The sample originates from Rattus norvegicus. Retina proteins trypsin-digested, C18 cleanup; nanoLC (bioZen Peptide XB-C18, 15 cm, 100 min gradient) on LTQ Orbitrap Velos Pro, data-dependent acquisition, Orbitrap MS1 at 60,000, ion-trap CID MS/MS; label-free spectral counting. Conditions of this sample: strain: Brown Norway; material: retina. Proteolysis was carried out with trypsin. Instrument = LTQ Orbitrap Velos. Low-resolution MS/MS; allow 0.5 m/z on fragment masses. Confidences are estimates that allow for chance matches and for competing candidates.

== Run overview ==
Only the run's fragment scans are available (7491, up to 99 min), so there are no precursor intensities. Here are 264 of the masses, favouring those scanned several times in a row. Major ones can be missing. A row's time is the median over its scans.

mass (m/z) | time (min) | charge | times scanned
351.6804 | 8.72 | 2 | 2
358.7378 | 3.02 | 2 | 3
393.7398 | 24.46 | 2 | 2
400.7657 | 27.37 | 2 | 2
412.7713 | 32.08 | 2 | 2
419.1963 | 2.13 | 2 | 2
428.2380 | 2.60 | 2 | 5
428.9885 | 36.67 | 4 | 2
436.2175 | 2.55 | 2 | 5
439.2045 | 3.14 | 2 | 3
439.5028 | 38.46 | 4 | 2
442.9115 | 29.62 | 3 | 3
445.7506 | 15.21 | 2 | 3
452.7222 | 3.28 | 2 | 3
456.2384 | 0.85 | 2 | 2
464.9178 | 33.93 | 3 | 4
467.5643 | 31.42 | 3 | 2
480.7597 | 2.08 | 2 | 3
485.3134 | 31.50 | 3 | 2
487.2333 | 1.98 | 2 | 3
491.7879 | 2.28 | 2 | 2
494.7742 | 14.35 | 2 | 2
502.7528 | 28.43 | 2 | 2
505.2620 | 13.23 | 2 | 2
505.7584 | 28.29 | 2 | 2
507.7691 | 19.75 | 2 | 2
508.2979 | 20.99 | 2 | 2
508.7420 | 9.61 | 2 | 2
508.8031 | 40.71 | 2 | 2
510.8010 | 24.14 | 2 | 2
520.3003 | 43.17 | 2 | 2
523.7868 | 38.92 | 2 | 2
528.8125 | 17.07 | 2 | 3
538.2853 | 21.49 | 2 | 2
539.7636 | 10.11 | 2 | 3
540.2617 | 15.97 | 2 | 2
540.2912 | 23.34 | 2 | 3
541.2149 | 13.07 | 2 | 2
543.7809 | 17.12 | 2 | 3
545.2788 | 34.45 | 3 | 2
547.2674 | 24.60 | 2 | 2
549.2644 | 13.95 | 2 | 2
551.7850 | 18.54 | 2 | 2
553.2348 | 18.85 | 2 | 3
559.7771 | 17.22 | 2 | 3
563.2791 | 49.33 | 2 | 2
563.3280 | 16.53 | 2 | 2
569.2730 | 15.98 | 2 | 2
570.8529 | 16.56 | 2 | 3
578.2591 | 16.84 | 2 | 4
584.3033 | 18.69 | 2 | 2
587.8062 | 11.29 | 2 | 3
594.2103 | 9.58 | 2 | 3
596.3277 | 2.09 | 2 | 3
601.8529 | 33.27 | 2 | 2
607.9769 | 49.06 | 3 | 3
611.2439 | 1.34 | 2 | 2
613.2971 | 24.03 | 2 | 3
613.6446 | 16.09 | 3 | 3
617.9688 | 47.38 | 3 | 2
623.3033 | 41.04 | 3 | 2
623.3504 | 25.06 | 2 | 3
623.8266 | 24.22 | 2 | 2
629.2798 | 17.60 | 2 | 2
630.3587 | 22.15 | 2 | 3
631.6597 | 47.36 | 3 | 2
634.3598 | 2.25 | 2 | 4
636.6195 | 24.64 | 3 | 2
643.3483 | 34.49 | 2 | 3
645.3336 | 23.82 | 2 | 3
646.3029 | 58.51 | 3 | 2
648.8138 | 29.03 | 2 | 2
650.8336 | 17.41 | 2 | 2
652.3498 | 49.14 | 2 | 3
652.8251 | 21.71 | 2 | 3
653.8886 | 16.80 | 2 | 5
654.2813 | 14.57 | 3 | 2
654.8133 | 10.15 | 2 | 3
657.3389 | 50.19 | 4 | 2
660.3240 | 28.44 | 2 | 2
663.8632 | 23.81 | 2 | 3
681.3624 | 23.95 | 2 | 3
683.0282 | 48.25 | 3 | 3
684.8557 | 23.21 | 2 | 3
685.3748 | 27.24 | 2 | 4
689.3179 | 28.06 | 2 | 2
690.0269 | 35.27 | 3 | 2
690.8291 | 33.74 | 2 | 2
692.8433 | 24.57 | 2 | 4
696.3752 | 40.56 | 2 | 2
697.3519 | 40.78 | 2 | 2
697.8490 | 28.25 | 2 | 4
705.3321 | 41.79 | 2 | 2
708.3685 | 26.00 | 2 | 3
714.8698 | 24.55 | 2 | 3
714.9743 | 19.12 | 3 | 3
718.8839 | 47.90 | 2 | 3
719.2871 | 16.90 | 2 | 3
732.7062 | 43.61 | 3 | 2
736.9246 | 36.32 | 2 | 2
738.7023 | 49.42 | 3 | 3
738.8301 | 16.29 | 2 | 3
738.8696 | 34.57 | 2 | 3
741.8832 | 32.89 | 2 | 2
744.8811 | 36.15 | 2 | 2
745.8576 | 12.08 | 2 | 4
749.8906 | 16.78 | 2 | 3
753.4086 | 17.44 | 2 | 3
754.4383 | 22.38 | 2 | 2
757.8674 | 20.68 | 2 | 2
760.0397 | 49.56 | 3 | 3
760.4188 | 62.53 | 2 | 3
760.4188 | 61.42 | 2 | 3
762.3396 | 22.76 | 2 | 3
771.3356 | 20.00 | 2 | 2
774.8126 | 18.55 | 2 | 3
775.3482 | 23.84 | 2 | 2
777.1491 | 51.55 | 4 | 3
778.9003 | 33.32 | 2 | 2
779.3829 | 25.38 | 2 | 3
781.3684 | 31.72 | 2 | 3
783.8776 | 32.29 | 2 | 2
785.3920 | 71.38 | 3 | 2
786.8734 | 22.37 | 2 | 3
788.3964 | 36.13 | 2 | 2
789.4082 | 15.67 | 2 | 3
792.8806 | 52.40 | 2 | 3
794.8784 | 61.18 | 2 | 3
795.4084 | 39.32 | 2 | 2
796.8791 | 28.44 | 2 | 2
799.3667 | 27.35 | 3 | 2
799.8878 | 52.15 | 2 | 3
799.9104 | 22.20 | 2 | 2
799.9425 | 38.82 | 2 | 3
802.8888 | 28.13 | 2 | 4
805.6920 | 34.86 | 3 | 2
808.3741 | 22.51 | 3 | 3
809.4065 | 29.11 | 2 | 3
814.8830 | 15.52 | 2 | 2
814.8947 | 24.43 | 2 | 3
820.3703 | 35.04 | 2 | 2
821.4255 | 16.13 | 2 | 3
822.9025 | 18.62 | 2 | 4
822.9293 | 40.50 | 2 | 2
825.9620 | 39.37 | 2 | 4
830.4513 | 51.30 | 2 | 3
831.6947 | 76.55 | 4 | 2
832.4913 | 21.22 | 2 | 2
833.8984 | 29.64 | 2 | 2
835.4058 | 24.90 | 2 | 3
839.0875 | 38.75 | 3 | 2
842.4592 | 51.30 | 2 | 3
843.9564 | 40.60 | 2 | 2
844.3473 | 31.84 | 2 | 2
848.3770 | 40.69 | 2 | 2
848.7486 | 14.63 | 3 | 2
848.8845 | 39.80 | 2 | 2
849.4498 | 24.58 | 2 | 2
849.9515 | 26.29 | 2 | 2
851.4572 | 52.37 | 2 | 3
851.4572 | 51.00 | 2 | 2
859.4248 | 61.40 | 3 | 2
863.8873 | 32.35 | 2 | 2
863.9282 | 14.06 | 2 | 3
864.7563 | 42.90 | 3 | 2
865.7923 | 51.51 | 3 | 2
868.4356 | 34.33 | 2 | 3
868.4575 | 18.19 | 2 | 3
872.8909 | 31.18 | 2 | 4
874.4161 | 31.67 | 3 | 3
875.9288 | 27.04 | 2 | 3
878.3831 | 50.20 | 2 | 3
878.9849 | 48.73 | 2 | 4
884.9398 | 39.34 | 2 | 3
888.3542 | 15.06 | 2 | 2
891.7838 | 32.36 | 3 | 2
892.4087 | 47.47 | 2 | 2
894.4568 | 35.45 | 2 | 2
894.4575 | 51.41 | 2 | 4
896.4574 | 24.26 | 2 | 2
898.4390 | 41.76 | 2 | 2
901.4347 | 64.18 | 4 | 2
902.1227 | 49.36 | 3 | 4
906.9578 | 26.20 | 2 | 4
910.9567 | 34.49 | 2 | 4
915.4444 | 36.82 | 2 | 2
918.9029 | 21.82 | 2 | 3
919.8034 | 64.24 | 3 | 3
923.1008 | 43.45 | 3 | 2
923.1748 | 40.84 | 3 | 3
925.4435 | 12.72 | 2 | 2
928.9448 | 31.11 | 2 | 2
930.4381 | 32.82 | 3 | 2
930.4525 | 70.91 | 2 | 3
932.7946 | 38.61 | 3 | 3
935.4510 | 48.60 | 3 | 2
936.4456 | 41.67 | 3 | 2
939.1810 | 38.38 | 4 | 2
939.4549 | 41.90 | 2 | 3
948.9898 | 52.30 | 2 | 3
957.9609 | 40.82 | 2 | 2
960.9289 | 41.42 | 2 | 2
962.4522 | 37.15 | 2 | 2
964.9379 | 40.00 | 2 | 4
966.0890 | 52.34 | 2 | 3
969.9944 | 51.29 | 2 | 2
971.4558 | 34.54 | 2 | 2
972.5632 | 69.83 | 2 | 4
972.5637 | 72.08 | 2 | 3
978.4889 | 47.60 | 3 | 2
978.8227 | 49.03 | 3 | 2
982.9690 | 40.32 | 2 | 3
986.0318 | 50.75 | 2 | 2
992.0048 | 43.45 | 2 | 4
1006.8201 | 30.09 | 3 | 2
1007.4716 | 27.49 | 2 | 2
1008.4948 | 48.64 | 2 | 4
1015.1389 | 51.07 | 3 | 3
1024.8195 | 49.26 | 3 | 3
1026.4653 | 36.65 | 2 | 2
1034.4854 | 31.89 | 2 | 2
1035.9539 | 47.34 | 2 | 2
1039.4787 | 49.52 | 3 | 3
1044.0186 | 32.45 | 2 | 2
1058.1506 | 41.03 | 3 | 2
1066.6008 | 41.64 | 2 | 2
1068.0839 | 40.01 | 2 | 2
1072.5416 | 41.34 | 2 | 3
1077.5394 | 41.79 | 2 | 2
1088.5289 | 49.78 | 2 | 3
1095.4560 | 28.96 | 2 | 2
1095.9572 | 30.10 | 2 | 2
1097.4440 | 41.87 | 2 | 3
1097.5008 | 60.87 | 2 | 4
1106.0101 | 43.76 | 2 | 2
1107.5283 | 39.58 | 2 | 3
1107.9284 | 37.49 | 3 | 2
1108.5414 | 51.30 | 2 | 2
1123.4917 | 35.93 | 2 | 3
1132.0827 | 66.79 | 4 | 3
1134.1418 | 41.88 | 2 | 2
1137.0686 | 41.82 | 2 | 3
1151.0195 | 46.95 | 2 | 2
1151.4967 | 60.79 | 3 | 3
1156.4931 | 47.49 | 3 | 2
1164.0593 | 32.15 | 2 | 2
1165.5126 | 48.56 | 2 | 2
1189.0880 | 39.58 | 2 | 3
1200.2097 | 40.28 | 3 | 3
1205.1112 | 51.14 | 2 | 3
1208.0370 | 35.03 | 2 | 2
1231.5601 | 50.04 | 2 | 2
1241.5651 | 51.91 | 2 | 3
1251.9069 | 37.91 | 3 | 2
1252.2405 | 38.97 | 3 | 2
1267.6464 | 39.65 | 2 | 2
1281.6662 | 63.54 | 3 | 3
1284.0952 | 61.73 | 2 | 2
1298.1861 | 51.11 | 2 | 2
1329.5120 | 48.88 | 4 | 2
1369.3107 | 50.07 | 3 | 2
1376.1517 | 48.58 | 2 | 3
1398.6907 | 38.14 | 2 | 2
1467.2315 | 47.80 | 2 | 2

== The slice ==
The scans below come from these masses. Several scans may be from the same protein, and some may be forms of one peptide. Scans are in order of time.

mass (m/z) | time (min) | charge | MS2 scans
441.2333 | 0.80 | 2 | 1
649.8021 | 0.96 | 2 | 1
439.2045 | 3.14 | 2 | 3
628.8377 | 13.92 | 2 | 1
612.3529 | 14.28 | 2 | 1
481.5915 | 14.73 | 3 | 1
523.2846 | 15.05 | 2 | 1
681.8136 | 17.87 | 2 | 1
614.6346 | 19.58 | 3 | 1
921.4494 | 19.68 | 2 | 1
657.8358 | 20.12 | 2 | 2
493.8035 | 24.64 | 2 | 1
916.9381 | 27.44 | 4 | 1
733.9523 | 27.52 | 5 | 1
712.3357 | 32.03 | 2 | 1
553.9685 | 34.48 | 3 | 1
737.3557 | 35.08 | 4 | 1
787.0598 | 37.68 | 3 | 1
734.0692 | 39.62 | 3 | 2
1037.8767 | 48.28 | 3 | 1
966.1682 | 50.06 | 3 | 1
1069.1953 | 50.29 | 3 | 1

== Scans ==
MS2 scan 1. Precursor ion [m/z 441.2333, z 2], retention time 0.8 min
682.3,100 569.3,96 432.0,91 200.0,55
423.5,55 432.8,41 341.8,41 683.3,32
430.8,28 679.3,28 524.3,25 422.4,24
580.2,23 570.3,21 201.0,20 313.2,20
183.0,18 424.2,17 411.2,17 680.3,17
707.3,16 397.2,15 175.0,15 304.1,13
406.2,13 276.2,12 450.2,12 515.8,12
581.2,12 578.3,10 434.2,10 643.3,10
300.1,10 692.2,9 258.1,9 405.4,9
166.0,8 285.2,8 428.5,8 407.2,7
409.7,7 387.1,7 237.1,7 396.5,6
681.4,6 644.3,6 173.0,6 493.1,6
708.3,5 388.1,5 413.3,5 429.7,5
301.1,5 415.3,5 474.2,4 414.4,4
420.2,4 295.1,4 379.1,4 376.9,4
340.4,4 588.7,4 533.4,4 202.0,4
Proposed peptides:
1. AQLHQER | 0.99
Marked peaks: 175.0 (y_1) | 183.0 (b_2-NH3) | 200.0 (b_2) | 295.1 (b_3-H2O) | 304.1 (y_2) | 313.2 (b_3) | 341.8 (y_5^2) | 450.2 (b_4) | 569.3 (y_4) | 570.3 (y_4 isotope) | 578.3 (b_5) | 679.3 (a_6) | 682.3 (y_5) | 683.3 (y_5 isotope) | 707.3 (b_6) | 708.3 (b_6 isotope)

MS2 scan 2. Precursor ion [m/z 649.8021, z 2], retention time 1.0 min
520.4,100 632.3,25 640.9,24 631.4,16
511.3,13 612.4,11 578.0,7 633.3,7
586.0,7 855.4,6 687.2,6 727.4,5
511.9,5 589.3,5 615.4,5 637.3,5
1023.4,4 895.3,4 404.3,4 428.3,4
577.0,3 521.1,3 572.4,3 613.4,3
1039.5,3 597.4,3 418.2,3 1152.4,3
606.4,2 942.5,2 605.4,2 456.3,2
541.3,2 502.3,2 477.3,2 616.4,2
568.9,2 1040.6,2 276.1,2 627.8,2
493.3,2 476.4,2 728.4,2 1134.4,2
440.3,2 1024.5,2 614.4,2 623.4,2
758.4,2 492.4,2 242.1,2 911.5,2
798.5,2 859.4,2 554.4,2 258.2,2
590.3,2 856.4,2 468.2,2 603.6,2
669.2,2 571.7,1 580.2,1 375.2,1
Proposed peptides:
1. GSDPSGADAHKEK | 0.99
Marked peaks: 276.1 (y_2) | 404.3 (y_3) | 428.3 (y_8^2) | 511.3 (y_10-H2O^2) | 520.4 (y_10^2) | 541.3 (y_4) | 572.4 (b_7) | 578.0 (y_11^2) | 612.4 (y_5) | 613.4 (y_5 isotope) | 640.9 (precursor-H2O^2) | 687.2 (b_8) | 727.4 (y_6) | 728.4 (y_6 isotope) | 855.4 (y_8) | 856.4 (y_8 isotope) | 895.3 (b_10) | 942.5 (y_9) | 1023.4 (b_11) | 1024.5 (b_11 isotope) | 1039.5 (y_10) | 1040.6 (y_10 isotope) | 1152.4 (b_12)

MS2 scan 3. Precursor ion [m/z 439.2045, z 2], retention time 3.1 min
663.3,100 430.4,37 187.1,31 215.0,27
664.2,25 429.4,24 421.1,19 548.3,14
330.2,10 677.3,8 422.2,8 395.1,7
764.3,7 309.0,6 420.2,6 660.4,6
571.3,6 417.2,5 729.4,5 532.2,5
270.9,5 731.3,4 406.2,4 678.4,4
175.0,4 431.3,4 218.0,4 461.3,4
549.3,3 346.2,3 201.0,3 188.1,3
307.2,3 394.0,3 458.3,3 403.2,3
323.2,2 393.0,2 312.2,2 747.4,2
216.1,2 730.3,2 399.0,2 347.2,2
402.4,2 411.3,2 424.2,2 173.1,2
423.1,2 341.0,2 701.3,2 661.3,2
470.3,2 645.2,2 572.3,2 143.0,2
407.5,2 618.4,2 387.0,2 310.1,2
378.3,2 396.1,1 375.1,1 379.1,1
Proposed peptides:
1. TLDSDNGR | 0.99
Marked peaks: 187.1 (a_2) | 215.0 (b_2) | 312.2 (b_3-H2O) | 330.2 (b_3) | 346.2 (y_3) | 417.2 (b_4) | 430.4 (precursor-H2O^2) | 532.2 (b_5) | 548.3 (y_5) | 549.3 (y_5 isotope) | 663.3 (y_6) | 664.2 (y_6 isotope)

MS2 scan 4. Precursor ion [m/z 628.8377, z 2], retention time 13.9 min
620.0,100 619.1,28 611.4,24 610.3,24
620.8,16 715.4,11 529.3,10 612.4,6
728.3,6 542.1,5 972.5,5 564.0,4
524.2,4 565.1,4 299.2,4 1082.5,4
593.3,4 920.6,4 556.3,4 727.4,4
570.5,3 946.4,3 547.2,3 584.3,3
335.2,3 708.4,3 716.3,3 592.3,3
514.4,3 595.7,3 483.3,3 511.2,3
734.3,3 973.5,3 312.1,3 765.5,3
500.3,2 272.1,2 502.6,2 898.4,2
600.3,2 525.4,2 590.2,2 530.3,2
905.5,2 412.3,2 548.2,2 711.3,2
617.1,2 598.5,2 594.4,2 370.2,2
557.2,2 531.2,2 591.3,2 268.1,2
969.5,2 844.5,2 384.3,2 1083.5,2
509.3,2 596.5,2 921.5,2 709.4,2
Proposed peptides:
1. QRQEGEAVALR | 0.99
Marked peaks: 268.1 (b_2-NH3) | 524.2 (b_4-H2O) | 529.3 (y_5) | 530.3 (y_5 isotope) | 542.1 (b_4) | 620.0 (precursor-H2O^2) | 711.3 (b_6-NH3) | 715.4 (y_7) | 716.3 (y_7 isotope) | 728.3 (b_6) | 898.4 (b_8) | 969.5 (b_9) | 972.5 (y_9) | 973.5 (y_9 isotope) | 1082.5 (b_10) | 1083.5 (b_10 isotope)

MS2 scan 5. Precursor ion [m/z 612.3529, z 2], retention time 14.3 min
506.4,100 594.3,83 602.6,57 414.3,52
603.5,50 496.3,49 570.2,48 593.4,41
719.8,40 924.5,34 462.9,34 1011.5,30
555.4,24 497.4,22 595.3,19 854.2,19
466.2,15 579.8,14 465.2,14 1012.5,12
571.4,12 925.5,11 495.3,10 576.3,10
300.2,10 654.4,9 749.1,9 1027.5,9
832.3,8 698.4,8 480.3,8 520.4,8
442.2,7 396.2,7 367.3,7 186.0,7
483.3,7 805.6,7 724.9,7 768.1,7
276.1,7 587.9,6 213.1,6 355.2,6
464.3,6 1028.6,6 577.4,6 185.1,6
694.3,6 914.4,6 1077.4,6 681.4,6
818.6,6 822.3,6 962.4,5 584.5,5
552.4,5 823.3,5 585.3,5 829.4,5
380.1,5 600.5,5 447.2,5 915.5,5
Proposed peptides:
1. LVSPEQPPKTK | 0.99
Marked peaks: 185.1 (a_2) | 213.1 (b_2) | 300.2 (b_3) | 414.3 (y_7^2) | 462.9 (y_8^2) | 506.4 (y_9^2) | 552.4 (y_5-H2O) | 570.2 (y_5) | 571.4 (y_5 isotope) | 654.4 (b_6) | 681.4 (y_6-NH3) | 698.4 (y_6) | 924.5 (y_8) | 925.5 (y_8 isotope) | 1011.5 (y_9) | 1012.5 (y_9 isotope) | 1077.4 (b_10)

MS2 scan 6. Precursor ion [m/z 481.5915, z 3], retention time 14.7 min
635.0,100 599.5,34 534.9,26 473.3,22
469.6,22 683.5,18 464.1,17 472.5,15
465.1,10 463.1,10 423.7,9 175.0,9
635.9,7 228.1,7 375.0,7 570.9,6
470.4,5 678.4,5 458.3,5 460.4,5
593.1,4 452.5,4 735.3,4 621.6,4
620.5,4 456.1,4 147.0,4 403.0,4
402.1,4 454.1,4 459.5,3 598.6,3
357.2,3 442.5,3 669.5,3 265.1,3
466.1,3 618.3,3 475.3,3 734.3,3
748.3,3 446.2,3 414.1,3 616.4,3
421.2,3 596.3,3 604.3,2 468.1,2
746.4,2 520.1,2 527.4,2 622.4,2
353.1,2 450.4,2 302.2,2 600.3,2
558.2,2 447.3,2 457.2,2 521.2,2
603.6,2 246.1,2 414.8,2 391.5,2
Proposed peptides:
1. SSAEIQPAEQVRK | 0.99
Marked peaks: 175.0 (b_2) | 246.1 (b_3) | 375.0 (b_4) | 423.7 (y_11^3) | 469.6 (y_8-H2O^2 or y_8-NH3^2) | 534.9 (y_9^2) | 599.5 (y_10^2) | 616.4 (b_6) | 635.0 (y_11^2)

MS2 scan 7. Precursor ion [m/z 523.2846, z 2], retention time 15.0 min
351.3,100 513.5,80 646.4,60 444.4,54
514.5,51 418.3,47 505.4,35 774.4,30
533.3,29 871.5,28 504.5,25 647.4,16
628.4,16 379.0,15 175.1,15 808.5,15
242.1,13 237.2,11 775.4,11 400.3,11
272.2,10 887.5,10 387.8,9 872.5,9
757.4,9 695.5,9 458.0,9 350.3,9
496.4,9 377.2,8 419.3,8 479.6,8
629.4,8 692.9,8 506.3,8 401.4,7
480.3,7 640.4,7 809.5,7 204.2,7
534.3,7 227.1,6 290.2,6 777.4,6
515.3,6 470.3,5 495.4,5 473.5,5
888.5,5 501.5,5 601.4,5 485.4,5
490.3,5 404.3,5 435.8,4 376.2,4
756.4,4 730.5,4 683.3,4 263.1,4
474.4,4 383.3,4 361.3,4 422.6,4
Proposed peptides:
1. SALQLDKDR | 0.99
Marked peaks: 175.1 (y_1) | 272.2 (b_3) | 290.2 (y_2) | 379.0 (b_7^2 or y_6-H2O^2) | 383.3 (b_4-NH3) | 387.8 (y_6^2) | 400.3 (b_4) | 418.3 (y_3) | 419.3 (y_3 isotope) | 444.4 (y_7^2) | 485.4 (a_5) | 495.4 (b_5-H2O) | 533.3 (y_4) | 534.3 (y_4 isotope) | 628.4 (b_6) | 646.4 (y_5) | 647.4 (y_5 isotope) | 757.4 (y_6-NH3) | 774.4 (y_6) | 775.4 (y_6 isotope) | 871.5 (b_8) | 872.5 (b_8 isotope) | 887.5 (y_7) | 888.5 (y_7 isotope)

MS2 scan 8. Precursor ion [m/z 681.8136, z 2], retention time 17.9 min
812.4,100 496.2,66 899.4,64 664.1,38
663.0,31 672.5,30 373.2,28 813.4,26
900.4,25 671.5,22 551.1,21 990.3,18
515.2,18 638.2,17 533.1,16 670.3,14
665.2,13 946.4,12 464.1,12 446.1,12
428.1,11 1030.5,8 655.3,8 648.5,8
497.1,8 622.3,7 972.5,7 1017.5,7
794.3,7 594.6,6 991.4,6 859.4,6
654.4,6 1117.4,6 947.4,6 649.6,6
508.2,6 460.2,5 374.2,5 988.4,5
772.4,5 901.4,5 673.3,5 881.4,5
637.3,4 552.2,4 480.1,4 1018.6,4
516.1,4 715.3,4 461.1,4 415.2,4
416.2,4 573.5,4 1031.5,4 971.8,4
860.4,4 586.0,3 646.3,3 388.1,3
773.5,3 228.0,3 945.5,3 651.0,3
Proposed peptides:
1. SSASMSPPSGTPEK | 0.99
Marked peaks: 228.0 (b_3-H2O) | 373.2 (y_3) | 374.2 (y_3 isotope) | 446.1 (b_5-H2O) | 464.1 (b_5) | 533.1 (b_6-H2O) | 551.1 (b_6) | 552.2 (b_6 isotope) | 638.2 (y_13^2) | 672.5 (precursor-H2O^2) | 715.3 (y_7) | 794.3 (y_8-H2O) | 812.4 (y_8) | 813.4 (y_8 isotope) | 881.4 (y_9-H2O) | 899.4 (y_9) | 900.4 (y_9 isotope) | 972.5 (b_11-H2O) | 990.3 (b_11) | 991.4 (b_11 isotope) | 1030.5 (y_10) | 1031.5 (y_10 isotope) | 1117.4 (y_11)

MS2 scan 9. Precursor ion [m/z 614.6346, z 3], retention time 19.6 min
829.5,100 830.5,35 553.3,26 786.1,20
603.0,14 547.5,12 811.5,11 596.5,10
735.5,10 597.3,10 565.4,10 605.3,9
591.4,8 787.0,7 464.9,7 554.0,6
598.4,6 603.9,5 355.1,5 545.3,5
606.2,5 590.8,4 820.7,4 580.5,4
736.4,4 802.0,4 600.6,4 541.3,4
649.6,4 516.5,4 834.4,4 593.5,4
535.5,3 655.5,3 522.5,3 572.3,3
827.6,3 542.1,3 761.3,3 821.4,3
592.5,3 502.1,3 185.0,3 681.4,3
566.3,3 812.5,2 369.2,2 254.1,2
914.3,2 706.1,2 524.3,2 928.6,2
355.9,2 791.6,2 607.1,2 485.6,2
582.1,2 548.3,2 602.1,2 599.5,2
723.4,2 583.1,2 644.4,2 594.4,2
Proposed peptides:
1. ALSTC[Carbamidomethyl]EHDRQVLQER | 0.99
Marked peaks: 185.0 (b_2) | 522.5 (y_8^2) | 545.3 (y_4) | 547.5 (y_13-H2O^3) | 553.3 (y_13^3) | 655.5 (y_10^2) | 735.5 (y_11^2) | 786.1 (y_12^2) | 829.5 (y_13^2) | 834.4 (b_14^2) | 914.3 (b_8) | 928.6 (y_7)

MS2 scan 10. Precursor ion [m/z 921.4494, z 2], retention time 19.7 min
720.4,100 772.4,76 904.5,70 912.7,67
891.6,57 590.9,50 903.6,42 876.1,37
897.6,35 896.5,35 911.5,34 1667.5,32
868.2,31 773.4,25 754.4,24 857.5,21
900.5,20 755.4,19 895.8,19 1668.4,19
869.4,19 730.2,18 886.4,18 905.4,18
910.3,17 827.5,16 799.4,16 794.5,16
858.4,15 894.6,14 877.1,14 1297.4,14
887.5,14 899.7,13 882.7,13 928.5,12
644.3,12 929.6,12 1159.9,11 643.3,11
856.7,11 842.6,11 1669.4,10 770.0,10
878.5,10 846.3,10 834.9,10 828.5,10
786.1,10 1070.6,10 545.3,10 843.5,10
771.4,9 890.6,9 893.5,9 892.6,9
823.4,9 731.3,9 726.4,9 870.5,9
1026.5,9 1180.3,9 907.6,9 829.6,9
Same neutral mass as scan 9, in a different charge state and at about the same time. Recurring here: scan 9's y_4, y_7 and y_12^2.
Proposed peptides:
1. ALSTC[Carbamidomethyl]EHDRQVLQER | 0.99
Marked peaks: 545.3 (y_4) | 590.9 (y_9^2) | 644.3 (y_5 or b_6-H2O) | 754.4 (y_6-H2O) | 770.0 (b_13^2) | 772.4 (y_6) | 773.4 (y_6 isotope) | 786.1 (y_12^2) | 799.4 (b_7) | 896.5 (b_8-H2O) | 912.7 (precursor-H2O^2) | 928.5 (y_7) | 1026.5 (y_8-NH3) | 1070.6 (b_9) | 1297.4 (b_11)

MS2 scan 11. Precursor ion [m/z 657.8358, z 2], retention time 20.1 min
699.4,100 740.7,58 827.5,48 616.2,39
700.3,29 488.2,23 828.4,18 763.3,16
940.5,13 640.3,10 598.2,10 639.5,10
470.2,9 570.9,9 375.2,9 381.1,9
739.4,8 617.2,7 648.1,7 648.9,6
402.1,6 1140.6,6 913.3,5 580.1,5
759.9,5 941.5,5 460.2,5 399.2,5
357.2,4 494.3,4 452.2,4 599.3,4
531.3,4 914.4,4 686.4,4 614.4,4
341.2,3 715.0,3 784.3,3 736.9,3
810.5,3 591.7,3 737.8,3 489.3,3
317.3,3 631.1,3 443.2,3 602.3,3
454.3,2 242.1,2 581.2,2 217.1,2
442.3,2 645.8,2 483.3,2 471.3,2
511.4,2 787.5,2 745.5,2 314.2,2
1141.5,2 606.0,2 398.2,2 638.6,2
Against scan 6, this peptide measures about 128.10 Da lighter. Recurring here: that scan's b_4 and b_6. Moved by the same mass, divided by the ion's charge: scan 6's y_11^2 to 570.9 (y_10^2 here).
Proposed peptides:
1. SSAEIQPAEQVR | 0.99
Marked peaks: 357.2 (b_4-H2O) | 375.2 (b_4) | 402.1 (y_3) | 460.2 (a_5) | 470.2 (b_5-H2O) | 471.3 (b_5-H2O isotope) | 488.2 (b_5) | 489.3 (b_5 isotope) | 531.3 (y_4) | 570.9 (y_10^2) | 598.2 (b_6-H2O) | 602.3 (y_5) | 614.4 (y_11^2) | 616.2 (b_6) | 617.2 (b_6 isotope) | 699.4 (y_6) | 700.3 (y_6 isotope) | 784.3 (b_8) | 810.5 (y_7-NH3) | 827.5 (y_7) | 828.4 (y_7 isotope) | 913.3 (b_9) | 914.4 (b_9 isotope) | 940.5 (y_8) | 941.5 (y_8 isotope)

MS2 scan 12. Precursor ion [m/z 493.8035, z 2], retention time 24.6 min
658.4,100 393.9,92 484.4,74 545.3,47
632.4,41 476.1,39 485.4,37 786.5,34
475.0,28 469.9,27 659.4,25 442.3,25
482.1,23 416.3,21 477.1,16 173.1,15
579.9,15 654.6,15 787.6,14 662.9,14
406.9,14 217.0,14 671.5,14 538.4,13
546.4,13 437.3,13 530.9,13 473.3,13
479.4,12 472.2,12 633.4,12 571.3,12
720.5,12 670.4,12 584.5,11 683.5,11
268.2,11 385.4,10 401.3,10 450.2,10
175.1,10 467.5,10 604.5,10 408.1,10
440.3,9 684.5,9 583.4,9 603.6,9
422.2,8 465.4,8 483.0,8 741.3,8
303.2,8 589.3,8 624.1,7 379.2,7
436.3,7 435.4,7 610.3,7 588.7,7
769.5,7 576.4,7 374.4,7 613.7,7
Proposed peptides:
1. SIKLELQR | 0.99
Marked peaks: 173.1 (a_2) | 175.1 (y_1) | 303.2 (y_2) | 393.9 (y_6^2) | 416.3 (y_3) | 442.3 (b_4) | 450.2 (y_7^2) | 484.4 (precursor-H2O^2) | 545.3 (y_4) | 546.4 (y_4 isotope) | 571.3 (b_5) | 658.4 (y_5) | 659.4 (y_5 isotope) | 769.5 (y_6-NH3) | 786.5 (y_6) | 787.6 (y_6 isotope)

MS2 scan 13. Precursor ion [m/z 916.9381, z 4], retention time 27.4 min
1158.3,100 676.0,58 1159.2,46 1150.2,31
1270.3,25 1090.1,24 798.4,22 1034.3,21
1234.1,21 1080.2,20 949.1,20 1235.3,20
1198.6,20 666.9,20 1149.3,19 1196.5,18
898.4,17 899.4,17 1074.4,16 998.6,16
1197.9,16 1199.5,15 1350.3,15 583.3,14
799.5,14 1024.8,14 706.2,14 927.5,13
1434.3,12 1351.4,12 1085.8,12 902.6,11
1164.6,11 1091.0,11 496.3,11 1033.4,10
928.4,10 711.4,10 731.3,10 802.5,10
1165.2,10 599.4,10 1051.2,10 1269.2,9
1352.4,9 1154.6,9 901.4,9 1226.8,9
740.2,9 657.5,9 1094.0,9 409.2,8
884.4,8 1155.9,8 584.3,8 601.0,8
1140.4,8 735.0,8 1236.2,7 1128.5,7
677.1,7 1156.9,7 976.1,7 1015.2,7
Proposed peptides:
1. AKEVVENEQTAASELDEGKASQPGPTAESQSSPHR | 0.99
Marked peaks: 409.2 (y_3) | 496.3 (y_4) | 583.3 (y_5) | 676.0 (y_13^2) | 711.4 (y_6) | 798.4 (y_7) | 799.5 (y_7 isotope) | 927.5 (y_8) | 928.4 (y_8 isotope) | 976.1 (y_19^2) | 998.6 (y_9) | 1015.2 (b_19^2) | 1033.4 (y_20^2) | 1090.1 (y_21^2) | 1094.0 (b_21^2) | 1128.5 (b_10) | 1154.6 (y_22^2) | 1158.3 (b_22^2) | 1196.5 (y_11) | 1234.1 (y_24^2) | 1269.2 (y_25^2) | 1434.3 (b_28^2)

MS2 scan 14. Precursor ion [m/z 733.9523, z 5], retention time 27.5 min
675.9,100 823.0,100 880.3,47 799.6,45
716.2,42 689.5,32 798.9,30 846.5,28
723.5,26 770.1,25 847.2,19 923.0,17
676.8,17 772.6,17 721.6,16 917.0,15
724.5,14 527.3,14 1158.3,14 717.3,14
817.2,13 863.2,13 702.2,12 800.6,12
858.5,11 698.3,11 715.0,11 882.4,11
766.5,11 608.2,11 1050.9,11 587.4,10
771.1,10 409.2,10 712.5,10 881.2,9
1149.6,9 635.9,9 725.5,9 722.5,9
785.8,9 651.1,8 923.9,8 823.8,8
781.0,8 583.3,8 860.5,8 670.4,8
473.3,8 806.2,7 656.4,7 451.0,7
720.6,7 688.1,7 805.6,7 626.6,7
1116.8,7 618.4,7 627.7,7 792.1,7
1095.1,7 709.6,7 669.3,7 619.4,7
Proposed peptides:
1. AKEVVENEQTAASELDEGKASQPGPTAESQSSPHR with an M+1 precursor | 0.90
Marked peaks: 409.2 (y_3) | 527.3 (b_5) | 583.3 (y_5) | 608.2 (y_18^3) | 635.9 (b_12^2) | 656.4 (b_6) | 675.9 (y_13^2) | 689.5 (y_20^3) | 772.6 (b_22^3) | 823.0 (y_24^3) | 846.5 (y_25^3) | 880.3 (y_26^3) | 882.4 (b_8-NH3) | 1050.9 (b_20^2) | 1158.3 (b_22^2)

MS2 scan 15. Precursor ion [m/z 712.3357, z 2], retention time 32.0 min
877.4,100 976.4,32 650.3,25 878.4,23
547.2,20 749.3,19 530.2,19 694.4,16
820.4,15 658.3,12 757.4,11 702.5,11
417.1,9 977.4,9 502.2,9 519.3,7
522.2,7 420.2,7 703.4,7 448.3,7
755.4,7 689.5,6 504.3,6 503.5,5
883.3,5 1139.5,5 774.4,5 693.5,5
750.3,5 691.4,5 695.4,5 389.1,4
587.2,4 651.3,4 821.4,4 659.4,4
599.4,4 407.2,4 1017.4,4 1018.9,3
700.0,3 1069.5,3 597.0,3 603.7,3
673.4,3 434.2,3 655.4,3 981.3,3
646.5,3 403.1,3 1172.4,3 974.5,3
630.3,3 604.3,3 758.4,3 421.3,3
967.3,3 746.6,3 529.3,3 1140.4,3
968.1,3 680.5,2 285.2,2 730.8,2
Proposed peptides:
1. LGNYVGAVQDCER | 0.99
Marked peaks: 285.2 (b_3) | 389.1 (y_3-H2O) | 407.2 (y_3) | 420.2 (a_4) | 448.3 (b_4) | 519.3 (a_5) | 522.2 (y_4) | 529.3 (b_5-H2O) | 530.2 (b_5-NH3) | 547.2 (b_5) | 587.2 (b_6-NH3) | 604.3 (b_6) | 650.3 (y_5) | 651.3 (y_5 isotope) | 658.3 (b_7-NH3) | 659.4 (b_7-NH3 isotope) | 749.3 (y_6) | 750.3 (y_6 isotope) | 757.4 (b_8-NH3) | 758.4 (b_8-NH3 isotope) | 774.4 (b_8) | 820.4 (y_7) | 821.4 (y_7 isotope) | 877.4 (y_8) | 878.4 (y_8 isotope) | 976.4 (y_9) | 977.4 (y_9 isotope) | 1139.5 (y_10) | 1140.4 (y_10 isotope)

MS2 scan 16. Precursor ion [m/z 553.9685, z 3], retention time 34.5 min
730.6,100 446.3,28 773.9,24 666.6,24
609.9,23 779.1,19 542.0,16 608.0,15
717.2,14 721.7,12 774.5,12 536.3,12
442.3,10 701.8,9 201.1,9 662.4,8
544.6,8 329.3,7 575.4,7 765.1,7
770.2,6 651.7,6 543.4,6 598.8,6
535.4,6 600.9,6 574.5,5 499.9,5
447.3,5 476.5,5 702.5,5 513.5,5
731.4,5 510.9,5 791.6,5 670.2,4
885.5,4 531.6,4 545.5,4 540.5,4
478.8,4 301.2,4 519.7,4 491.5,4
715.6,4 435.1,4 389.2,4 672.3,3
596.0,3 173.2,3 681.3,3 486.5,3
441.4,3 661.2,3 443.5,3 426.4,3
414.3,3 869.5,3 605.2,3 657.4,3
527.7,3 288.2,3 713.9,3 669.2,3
Proposed peptides:
1. LSGALAKVEESEGTLR | 0.99
Marked peaks: 173.2 (a_2) | 201.1 (b_2) | 329.3 (b_4) | 442.3 (b_5) | 443.5 (b_5 isotope) | 446.3 (y_4) | 447.3 (y_4 isotope) | 499.9 (b_10^2) | 513.5 (b_6) | 543.4 (b_11^2) | 574.5 (y_10^2) | 575.4 (y_5) | 608.0 (b_12^2) | 609.9 (y_11^2) | 662.4 (y_6) | 666.6 (y_12^2) | 701.8 (y_13^2) | 730.6 (y_14^2) | 773.9 (y_15^2) | 869.5 (b_9)

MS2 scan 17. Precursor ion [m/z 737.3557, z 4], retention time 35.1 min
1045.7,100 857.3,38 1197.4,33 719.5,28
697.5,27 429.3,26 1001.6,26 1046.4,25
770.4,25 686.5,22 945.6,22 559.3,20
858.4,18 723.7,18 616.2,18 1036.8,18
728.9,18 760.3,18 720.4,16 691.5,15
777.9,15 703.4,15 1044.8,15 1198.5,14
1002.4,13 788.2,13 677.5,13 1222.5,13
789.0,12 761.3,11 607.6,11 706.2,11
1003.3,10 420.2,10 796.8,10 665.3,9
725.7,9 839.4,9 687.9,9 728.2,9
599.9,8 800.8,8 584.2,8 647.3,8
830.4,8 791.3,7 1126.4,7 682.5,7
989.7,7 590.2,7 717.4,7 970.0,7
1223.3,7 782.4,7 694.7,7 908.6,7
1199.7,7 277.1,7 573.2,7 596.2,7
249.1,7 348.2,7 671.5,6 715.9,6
Proposed peptides:
1. AEVGKGESVITEEMN[Deamidated]GKELSPGSGPGETR | 0.60
Marked peaks: 429.3 (b_9^2 or y_9^2) | 559.3 (y_5) | 616.2 (y_6) | 665.3 (b_13^2) | 671.5 (b_7) | 677.5 (y_14-H2O^2) | 686.5 (y_14^2) | 697.5 (y_20^3 or b_20^3) | 703.4 (y_7) | 760.3 (y_8) | 761.3 (y_8 isotope) | 777.9 (b_23^3) | 788.2 (b_15^2) | 839.4 (b_9-H2O or y_9-H2O) | 857.3 (y_9 or b_9) | 945.6 (b_18^2) | 1002.4 (b_19^2) | 1045.7 (y_20^2 or b_20^2)

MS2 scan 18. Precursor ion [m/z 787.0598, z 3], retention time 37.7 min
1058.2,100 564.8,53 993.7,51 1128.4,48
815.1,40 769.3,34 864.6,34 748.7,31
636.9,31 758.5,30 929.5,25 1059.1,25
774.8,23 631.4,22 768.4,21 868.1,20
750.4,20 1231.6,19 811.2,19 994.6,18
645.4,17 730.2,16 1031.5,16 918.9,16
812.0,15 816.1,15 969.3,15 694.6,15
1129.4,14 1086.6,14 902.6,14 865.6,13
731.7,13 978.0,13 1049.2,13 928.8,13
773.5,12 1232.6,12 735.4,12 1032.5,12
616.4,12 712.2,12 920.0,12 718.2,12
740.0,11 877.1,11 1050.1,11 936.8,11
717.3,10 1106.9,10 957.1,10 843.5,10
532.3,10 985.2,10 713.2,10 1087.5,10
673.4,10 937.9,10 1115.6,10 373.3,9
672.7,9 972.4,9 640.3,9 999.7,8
Proposed peptides:
1. DKEEEVIQDIQEEKLEGGAAK with an M+1 precursor | 0.98
Marked peaks: 373.3 (b_3) | 532.3 (y_6) | 631.4 (b_5) | 636.9 (y_12^2) | 645.4 (y_7) | 694.6 (y_13^2) | 730.2 (b_6) | 748.7 (y_20^3) | 758.5 (y_14^2) | 773.5 (y_8) | 815.1 (y_15^2) | 843.5 (b_7) | 864.6 (y_16^2) | 902.6 (y_9) | 993.7 (y_18^2) | 1031.5 (y_10) | 1032.5 (y_10 isotope) | 1058.2 (y_19^2) | 1086.6 (b_9) | 1087.5 (b_9 isotope) | 1106.9 (b_20^2)

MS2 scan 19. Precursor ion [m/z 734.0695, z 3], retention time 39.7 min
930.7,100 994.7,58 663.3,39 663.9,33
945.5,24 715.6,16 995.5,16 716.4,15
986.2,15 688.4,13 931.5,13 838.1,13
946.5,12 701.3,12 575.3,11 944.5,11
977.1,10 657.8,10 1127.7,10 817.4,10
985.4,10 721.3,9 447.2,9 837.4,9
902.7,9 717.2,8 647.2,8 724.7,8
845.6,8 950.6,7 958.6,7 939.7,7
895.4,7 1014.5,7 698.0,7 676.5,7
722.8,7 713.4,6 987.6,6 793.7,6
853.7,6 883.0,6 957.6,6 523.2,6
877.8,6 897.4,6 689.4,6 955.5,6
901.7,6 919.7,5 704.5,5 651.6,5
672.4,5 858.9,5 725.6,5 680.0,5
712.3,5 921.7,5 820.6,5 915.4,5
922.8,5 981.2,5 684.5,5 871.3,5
Proposed peptides:
1. VLKGESSLEALKQELQGSQR | 0.99
Marked peaks: 447.2 (y_4) | 575.3 (y_5) | 663.3 (y_18^3) | 688.4 (y_6) | 689.4 (y_6 isotope) | 701.3 (b_7 or y_19^3) | 817.4 (y_7) | 837.4 (y_15^2) | 930.7 (y_17^2) | 945.5 (y_8) | 946.5 (y_8 isotope) | 994.7 (y_18^2) | 1014.5 (b_10) | 1127.7 (b_11)

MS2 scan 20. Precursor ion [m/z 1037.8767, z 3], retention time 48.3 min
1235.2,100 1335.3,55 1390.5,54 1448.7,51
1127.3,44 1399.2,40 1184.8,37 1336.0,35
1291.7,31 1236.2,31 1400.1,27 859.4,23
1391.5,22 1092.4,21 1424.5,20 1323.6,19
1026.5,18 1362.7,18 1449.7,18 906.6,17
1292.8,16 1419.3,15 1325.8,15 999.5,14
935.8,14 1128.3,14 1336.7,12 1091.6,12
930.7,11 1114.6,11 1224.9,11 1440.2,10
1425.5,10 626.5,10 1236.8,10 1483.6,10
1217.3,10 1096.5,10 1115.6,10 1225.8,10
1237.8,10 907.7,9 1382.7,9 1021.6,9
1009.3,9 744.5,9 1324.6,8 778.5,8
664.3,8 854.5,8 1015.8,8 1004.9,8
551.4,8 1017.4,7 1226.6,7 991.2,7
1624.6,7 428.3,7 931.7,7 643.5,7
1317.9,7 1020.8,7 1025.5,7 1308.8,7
Proposed peptides:
1. SKVQSLTDALAQSSASLTSSQDKNLYLQK | 0.99
Marked peaks: 551.4 (y_4) | 643.5 (b_6) | 664.3 (y_5) | 744.5 (b_15^2 or b_7) | 778.5 (y_6) | 854.5 (b_25^3) | 859.4 (b_8) | 906.6 (y_7) | 907.7 (y_7 isotope) | 935.8 (y_17^2) | 999.5 (y_18^2) | 1021.6 (y_8) | 1025.5 (b_10-H2O) | 1091.6 (y_20^2) | 1096.5 (b_11-H2O) | 1114.6 (b_11) | 1115.6 (b_11 isotope) | 1127.3 (y_21^2) | 1184.8 (y_22^2) | 1224.9 (b_24^2) | 1235.2 (y_23^2) | 1236.8 (y_10) | 1237.8 (y_10 isotope) | 1291.7 (y_24^2) | 1323.6 (y_11) | 1324.6 (y_11 isotope) | 1335.3 (y_25^2) | 1362.7 (b_26^2) | 1399.2 (y_26^2) | 1419.3 (b_27^2) | 1424.5 (y_12) | 1425.5 (y_12 isotope) | 1448.7 (y_27^2) | 1483.6 (b_28^2) | 1624.6 (y_14)

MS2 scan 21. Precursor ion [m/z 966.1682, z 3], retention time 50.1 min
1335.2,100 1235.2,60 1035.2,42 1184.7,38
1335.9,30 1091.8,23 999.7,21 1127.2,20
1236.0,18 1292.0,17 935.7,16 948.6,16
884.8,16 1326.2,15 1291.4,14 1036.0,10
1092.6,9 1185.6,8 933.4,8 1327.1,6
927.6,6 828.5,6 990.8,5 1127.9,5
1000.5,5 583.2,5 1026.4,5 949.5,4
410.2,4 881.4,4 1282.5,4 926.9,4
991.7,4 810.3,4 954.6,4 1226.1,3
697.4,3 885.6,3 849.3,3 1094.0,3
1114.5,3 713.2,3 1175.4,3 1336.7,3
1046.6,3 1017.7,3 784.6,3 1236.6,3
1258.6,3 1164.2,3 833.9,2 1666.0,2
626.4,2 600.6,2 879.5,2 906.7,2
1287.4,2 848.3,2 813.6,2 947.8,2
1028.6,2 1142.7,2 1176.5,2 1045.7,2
Relative to scan 20, the neutral mass is about 215.13 Da lighter. The peaks in common include that scan's y_17^2, y_18^2, y_20^2, y_21^2, y_22^2, y_23^2, y_24^2 and y_25^2.
Proposed peptides:
1. VQSLTDALAQSSASLTSSQDKNLYLQK | 0.99
Marked peaks: 410.2 (b_4-H2O) | 626.4 (b_6-H2O) | 697.4 (b_7-H2O) | 810.3 (b_8-H2O) | 828.5 (b_8) | 881.4 (b_9-H2O) | 884.8 (y_25-H2O^3 or y_25-NH3^3) | 906.7 (y_7) | 935.7 (y_17^2) | 999.7 (y_18^2) | 1035.2 (y_19^2) | 1091.8 (y_20^2) | 1114.5 (b_11) | 1127.2 (y_21^2) | 1184.7 (y_22^2) | 1235.2 (y_23^2) | 1236.6 (y_10) | 1292.0 (y_24^2) | 1326.2 (y_25-H2O^2) | 1335.2 (y_25^2)

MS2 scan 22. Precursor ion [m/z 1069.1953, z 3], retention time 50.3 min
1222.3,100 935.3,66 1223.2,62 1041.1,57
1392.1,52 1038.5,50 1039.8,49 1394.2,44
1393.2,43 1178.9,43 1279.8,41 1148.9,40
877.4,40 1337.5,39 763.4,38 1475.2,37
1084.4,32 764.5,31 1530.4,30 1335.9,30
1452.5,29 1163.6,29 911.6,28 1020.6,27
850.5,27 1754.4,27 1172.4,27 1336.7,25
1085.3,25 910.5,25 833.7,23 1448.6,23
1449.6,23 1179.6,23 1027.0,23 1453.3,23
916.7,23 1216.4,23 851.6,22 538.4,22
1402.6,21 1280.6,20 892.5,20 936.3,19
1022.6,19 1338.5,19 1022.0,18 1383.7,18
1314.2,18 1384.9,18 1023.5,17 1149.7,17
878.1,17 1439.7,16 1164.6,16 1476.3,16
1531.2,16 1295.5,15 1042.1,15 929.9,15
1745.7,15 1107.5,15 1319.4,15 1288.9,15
Proposed peptides: not identified

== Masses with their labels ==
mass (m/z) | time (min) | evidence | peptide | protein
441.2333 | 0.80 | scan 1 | AQLHQER | Crocc
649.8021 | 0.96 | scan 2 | GSDPSGADAHKEK | Epb41l2
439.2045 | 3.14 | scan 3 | TLDSDNGR | Crocc
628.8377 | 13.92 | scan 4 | QRQEGEAVALR | Crocc
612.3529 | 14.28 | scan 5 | LVSPEQPPKTK | Epb41l2
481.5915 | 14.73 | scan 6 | SSAEIQPAEQVRK | Epb41l2
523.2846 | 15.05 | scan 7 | SALQLDKDR | Crocc
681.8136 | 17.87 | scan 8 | SSASMSPPSGTPEK | Crocc
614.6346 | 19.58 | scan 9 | ALSTC[Carbamidomethyl]EHDRQVLQER | Crocc
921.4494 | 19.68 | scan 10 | ALSTC[Carbamidomethyl]EHDRQVLQER | Crocc
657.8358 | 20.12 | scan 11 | SSAEIQPAEQVR | Epb41l2
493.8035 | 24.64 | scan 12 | SIKLELQR | Crocc
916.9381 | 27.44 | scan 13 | AKEVVENEQTAASELDEGKASQPGPTAESQSSPHR | Epb41l2
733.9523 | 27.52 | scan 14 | AKEVVENEQTAASELDEGKASQPGPTAESQSSPHR with an M+1 precursor | Epb41l2
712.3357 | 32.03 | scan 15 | LGNYVGAVQDCER | Sgta
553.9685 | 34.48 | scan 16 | LSGALAKVEESEGTLR | Crocc
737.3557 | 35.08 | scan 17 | AEVGKGESVITEEMN[Deamidated]GKELSPGSGPGETR (uncertain) | Epb41l2, if the peptide is right
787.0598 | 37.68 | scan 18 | DKEEEVIQDIQEEKLEGGAAK with an M+1 precursor | Epb41l2
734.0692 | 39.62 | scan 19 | VLKGESSLEALKQELQGSQR | Crocc
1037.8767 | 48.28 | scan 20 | SKVQSLTDALAQSSASLTSSQDKNLYLQK | Crocc
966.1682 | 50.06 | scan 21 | VQSLTDALAQSSASLTSSQDKNLYLQK | Crocc
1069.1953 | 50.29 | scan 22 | unlabelled | -

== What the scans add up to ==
- Scans 1, 3, 4, 7, 8, 9, 10, 12, 16, 19, 20 and 21: 11 peptides of Ciliary rootlet coiled-coil, rootletin (Crocc, A0A8I5ZM97). These scans cover residues 1293-1300, 1333-1352, 1645-1652, 1704-1763, 1815-1825, 1861-1869, 1964-1970 and 1973-1986 of its 1986 residues.
- Scans 2, 5, 6, 11, 13, 14 and 18: 6 peptides of Erythrocyte membrane protein band 4.1-like 2 (Epb41l2, A0A0G2K162). These scans cover residues 14-61, 153-186 and 492-502 of its 1048 residues. Scan 17 may belong here too.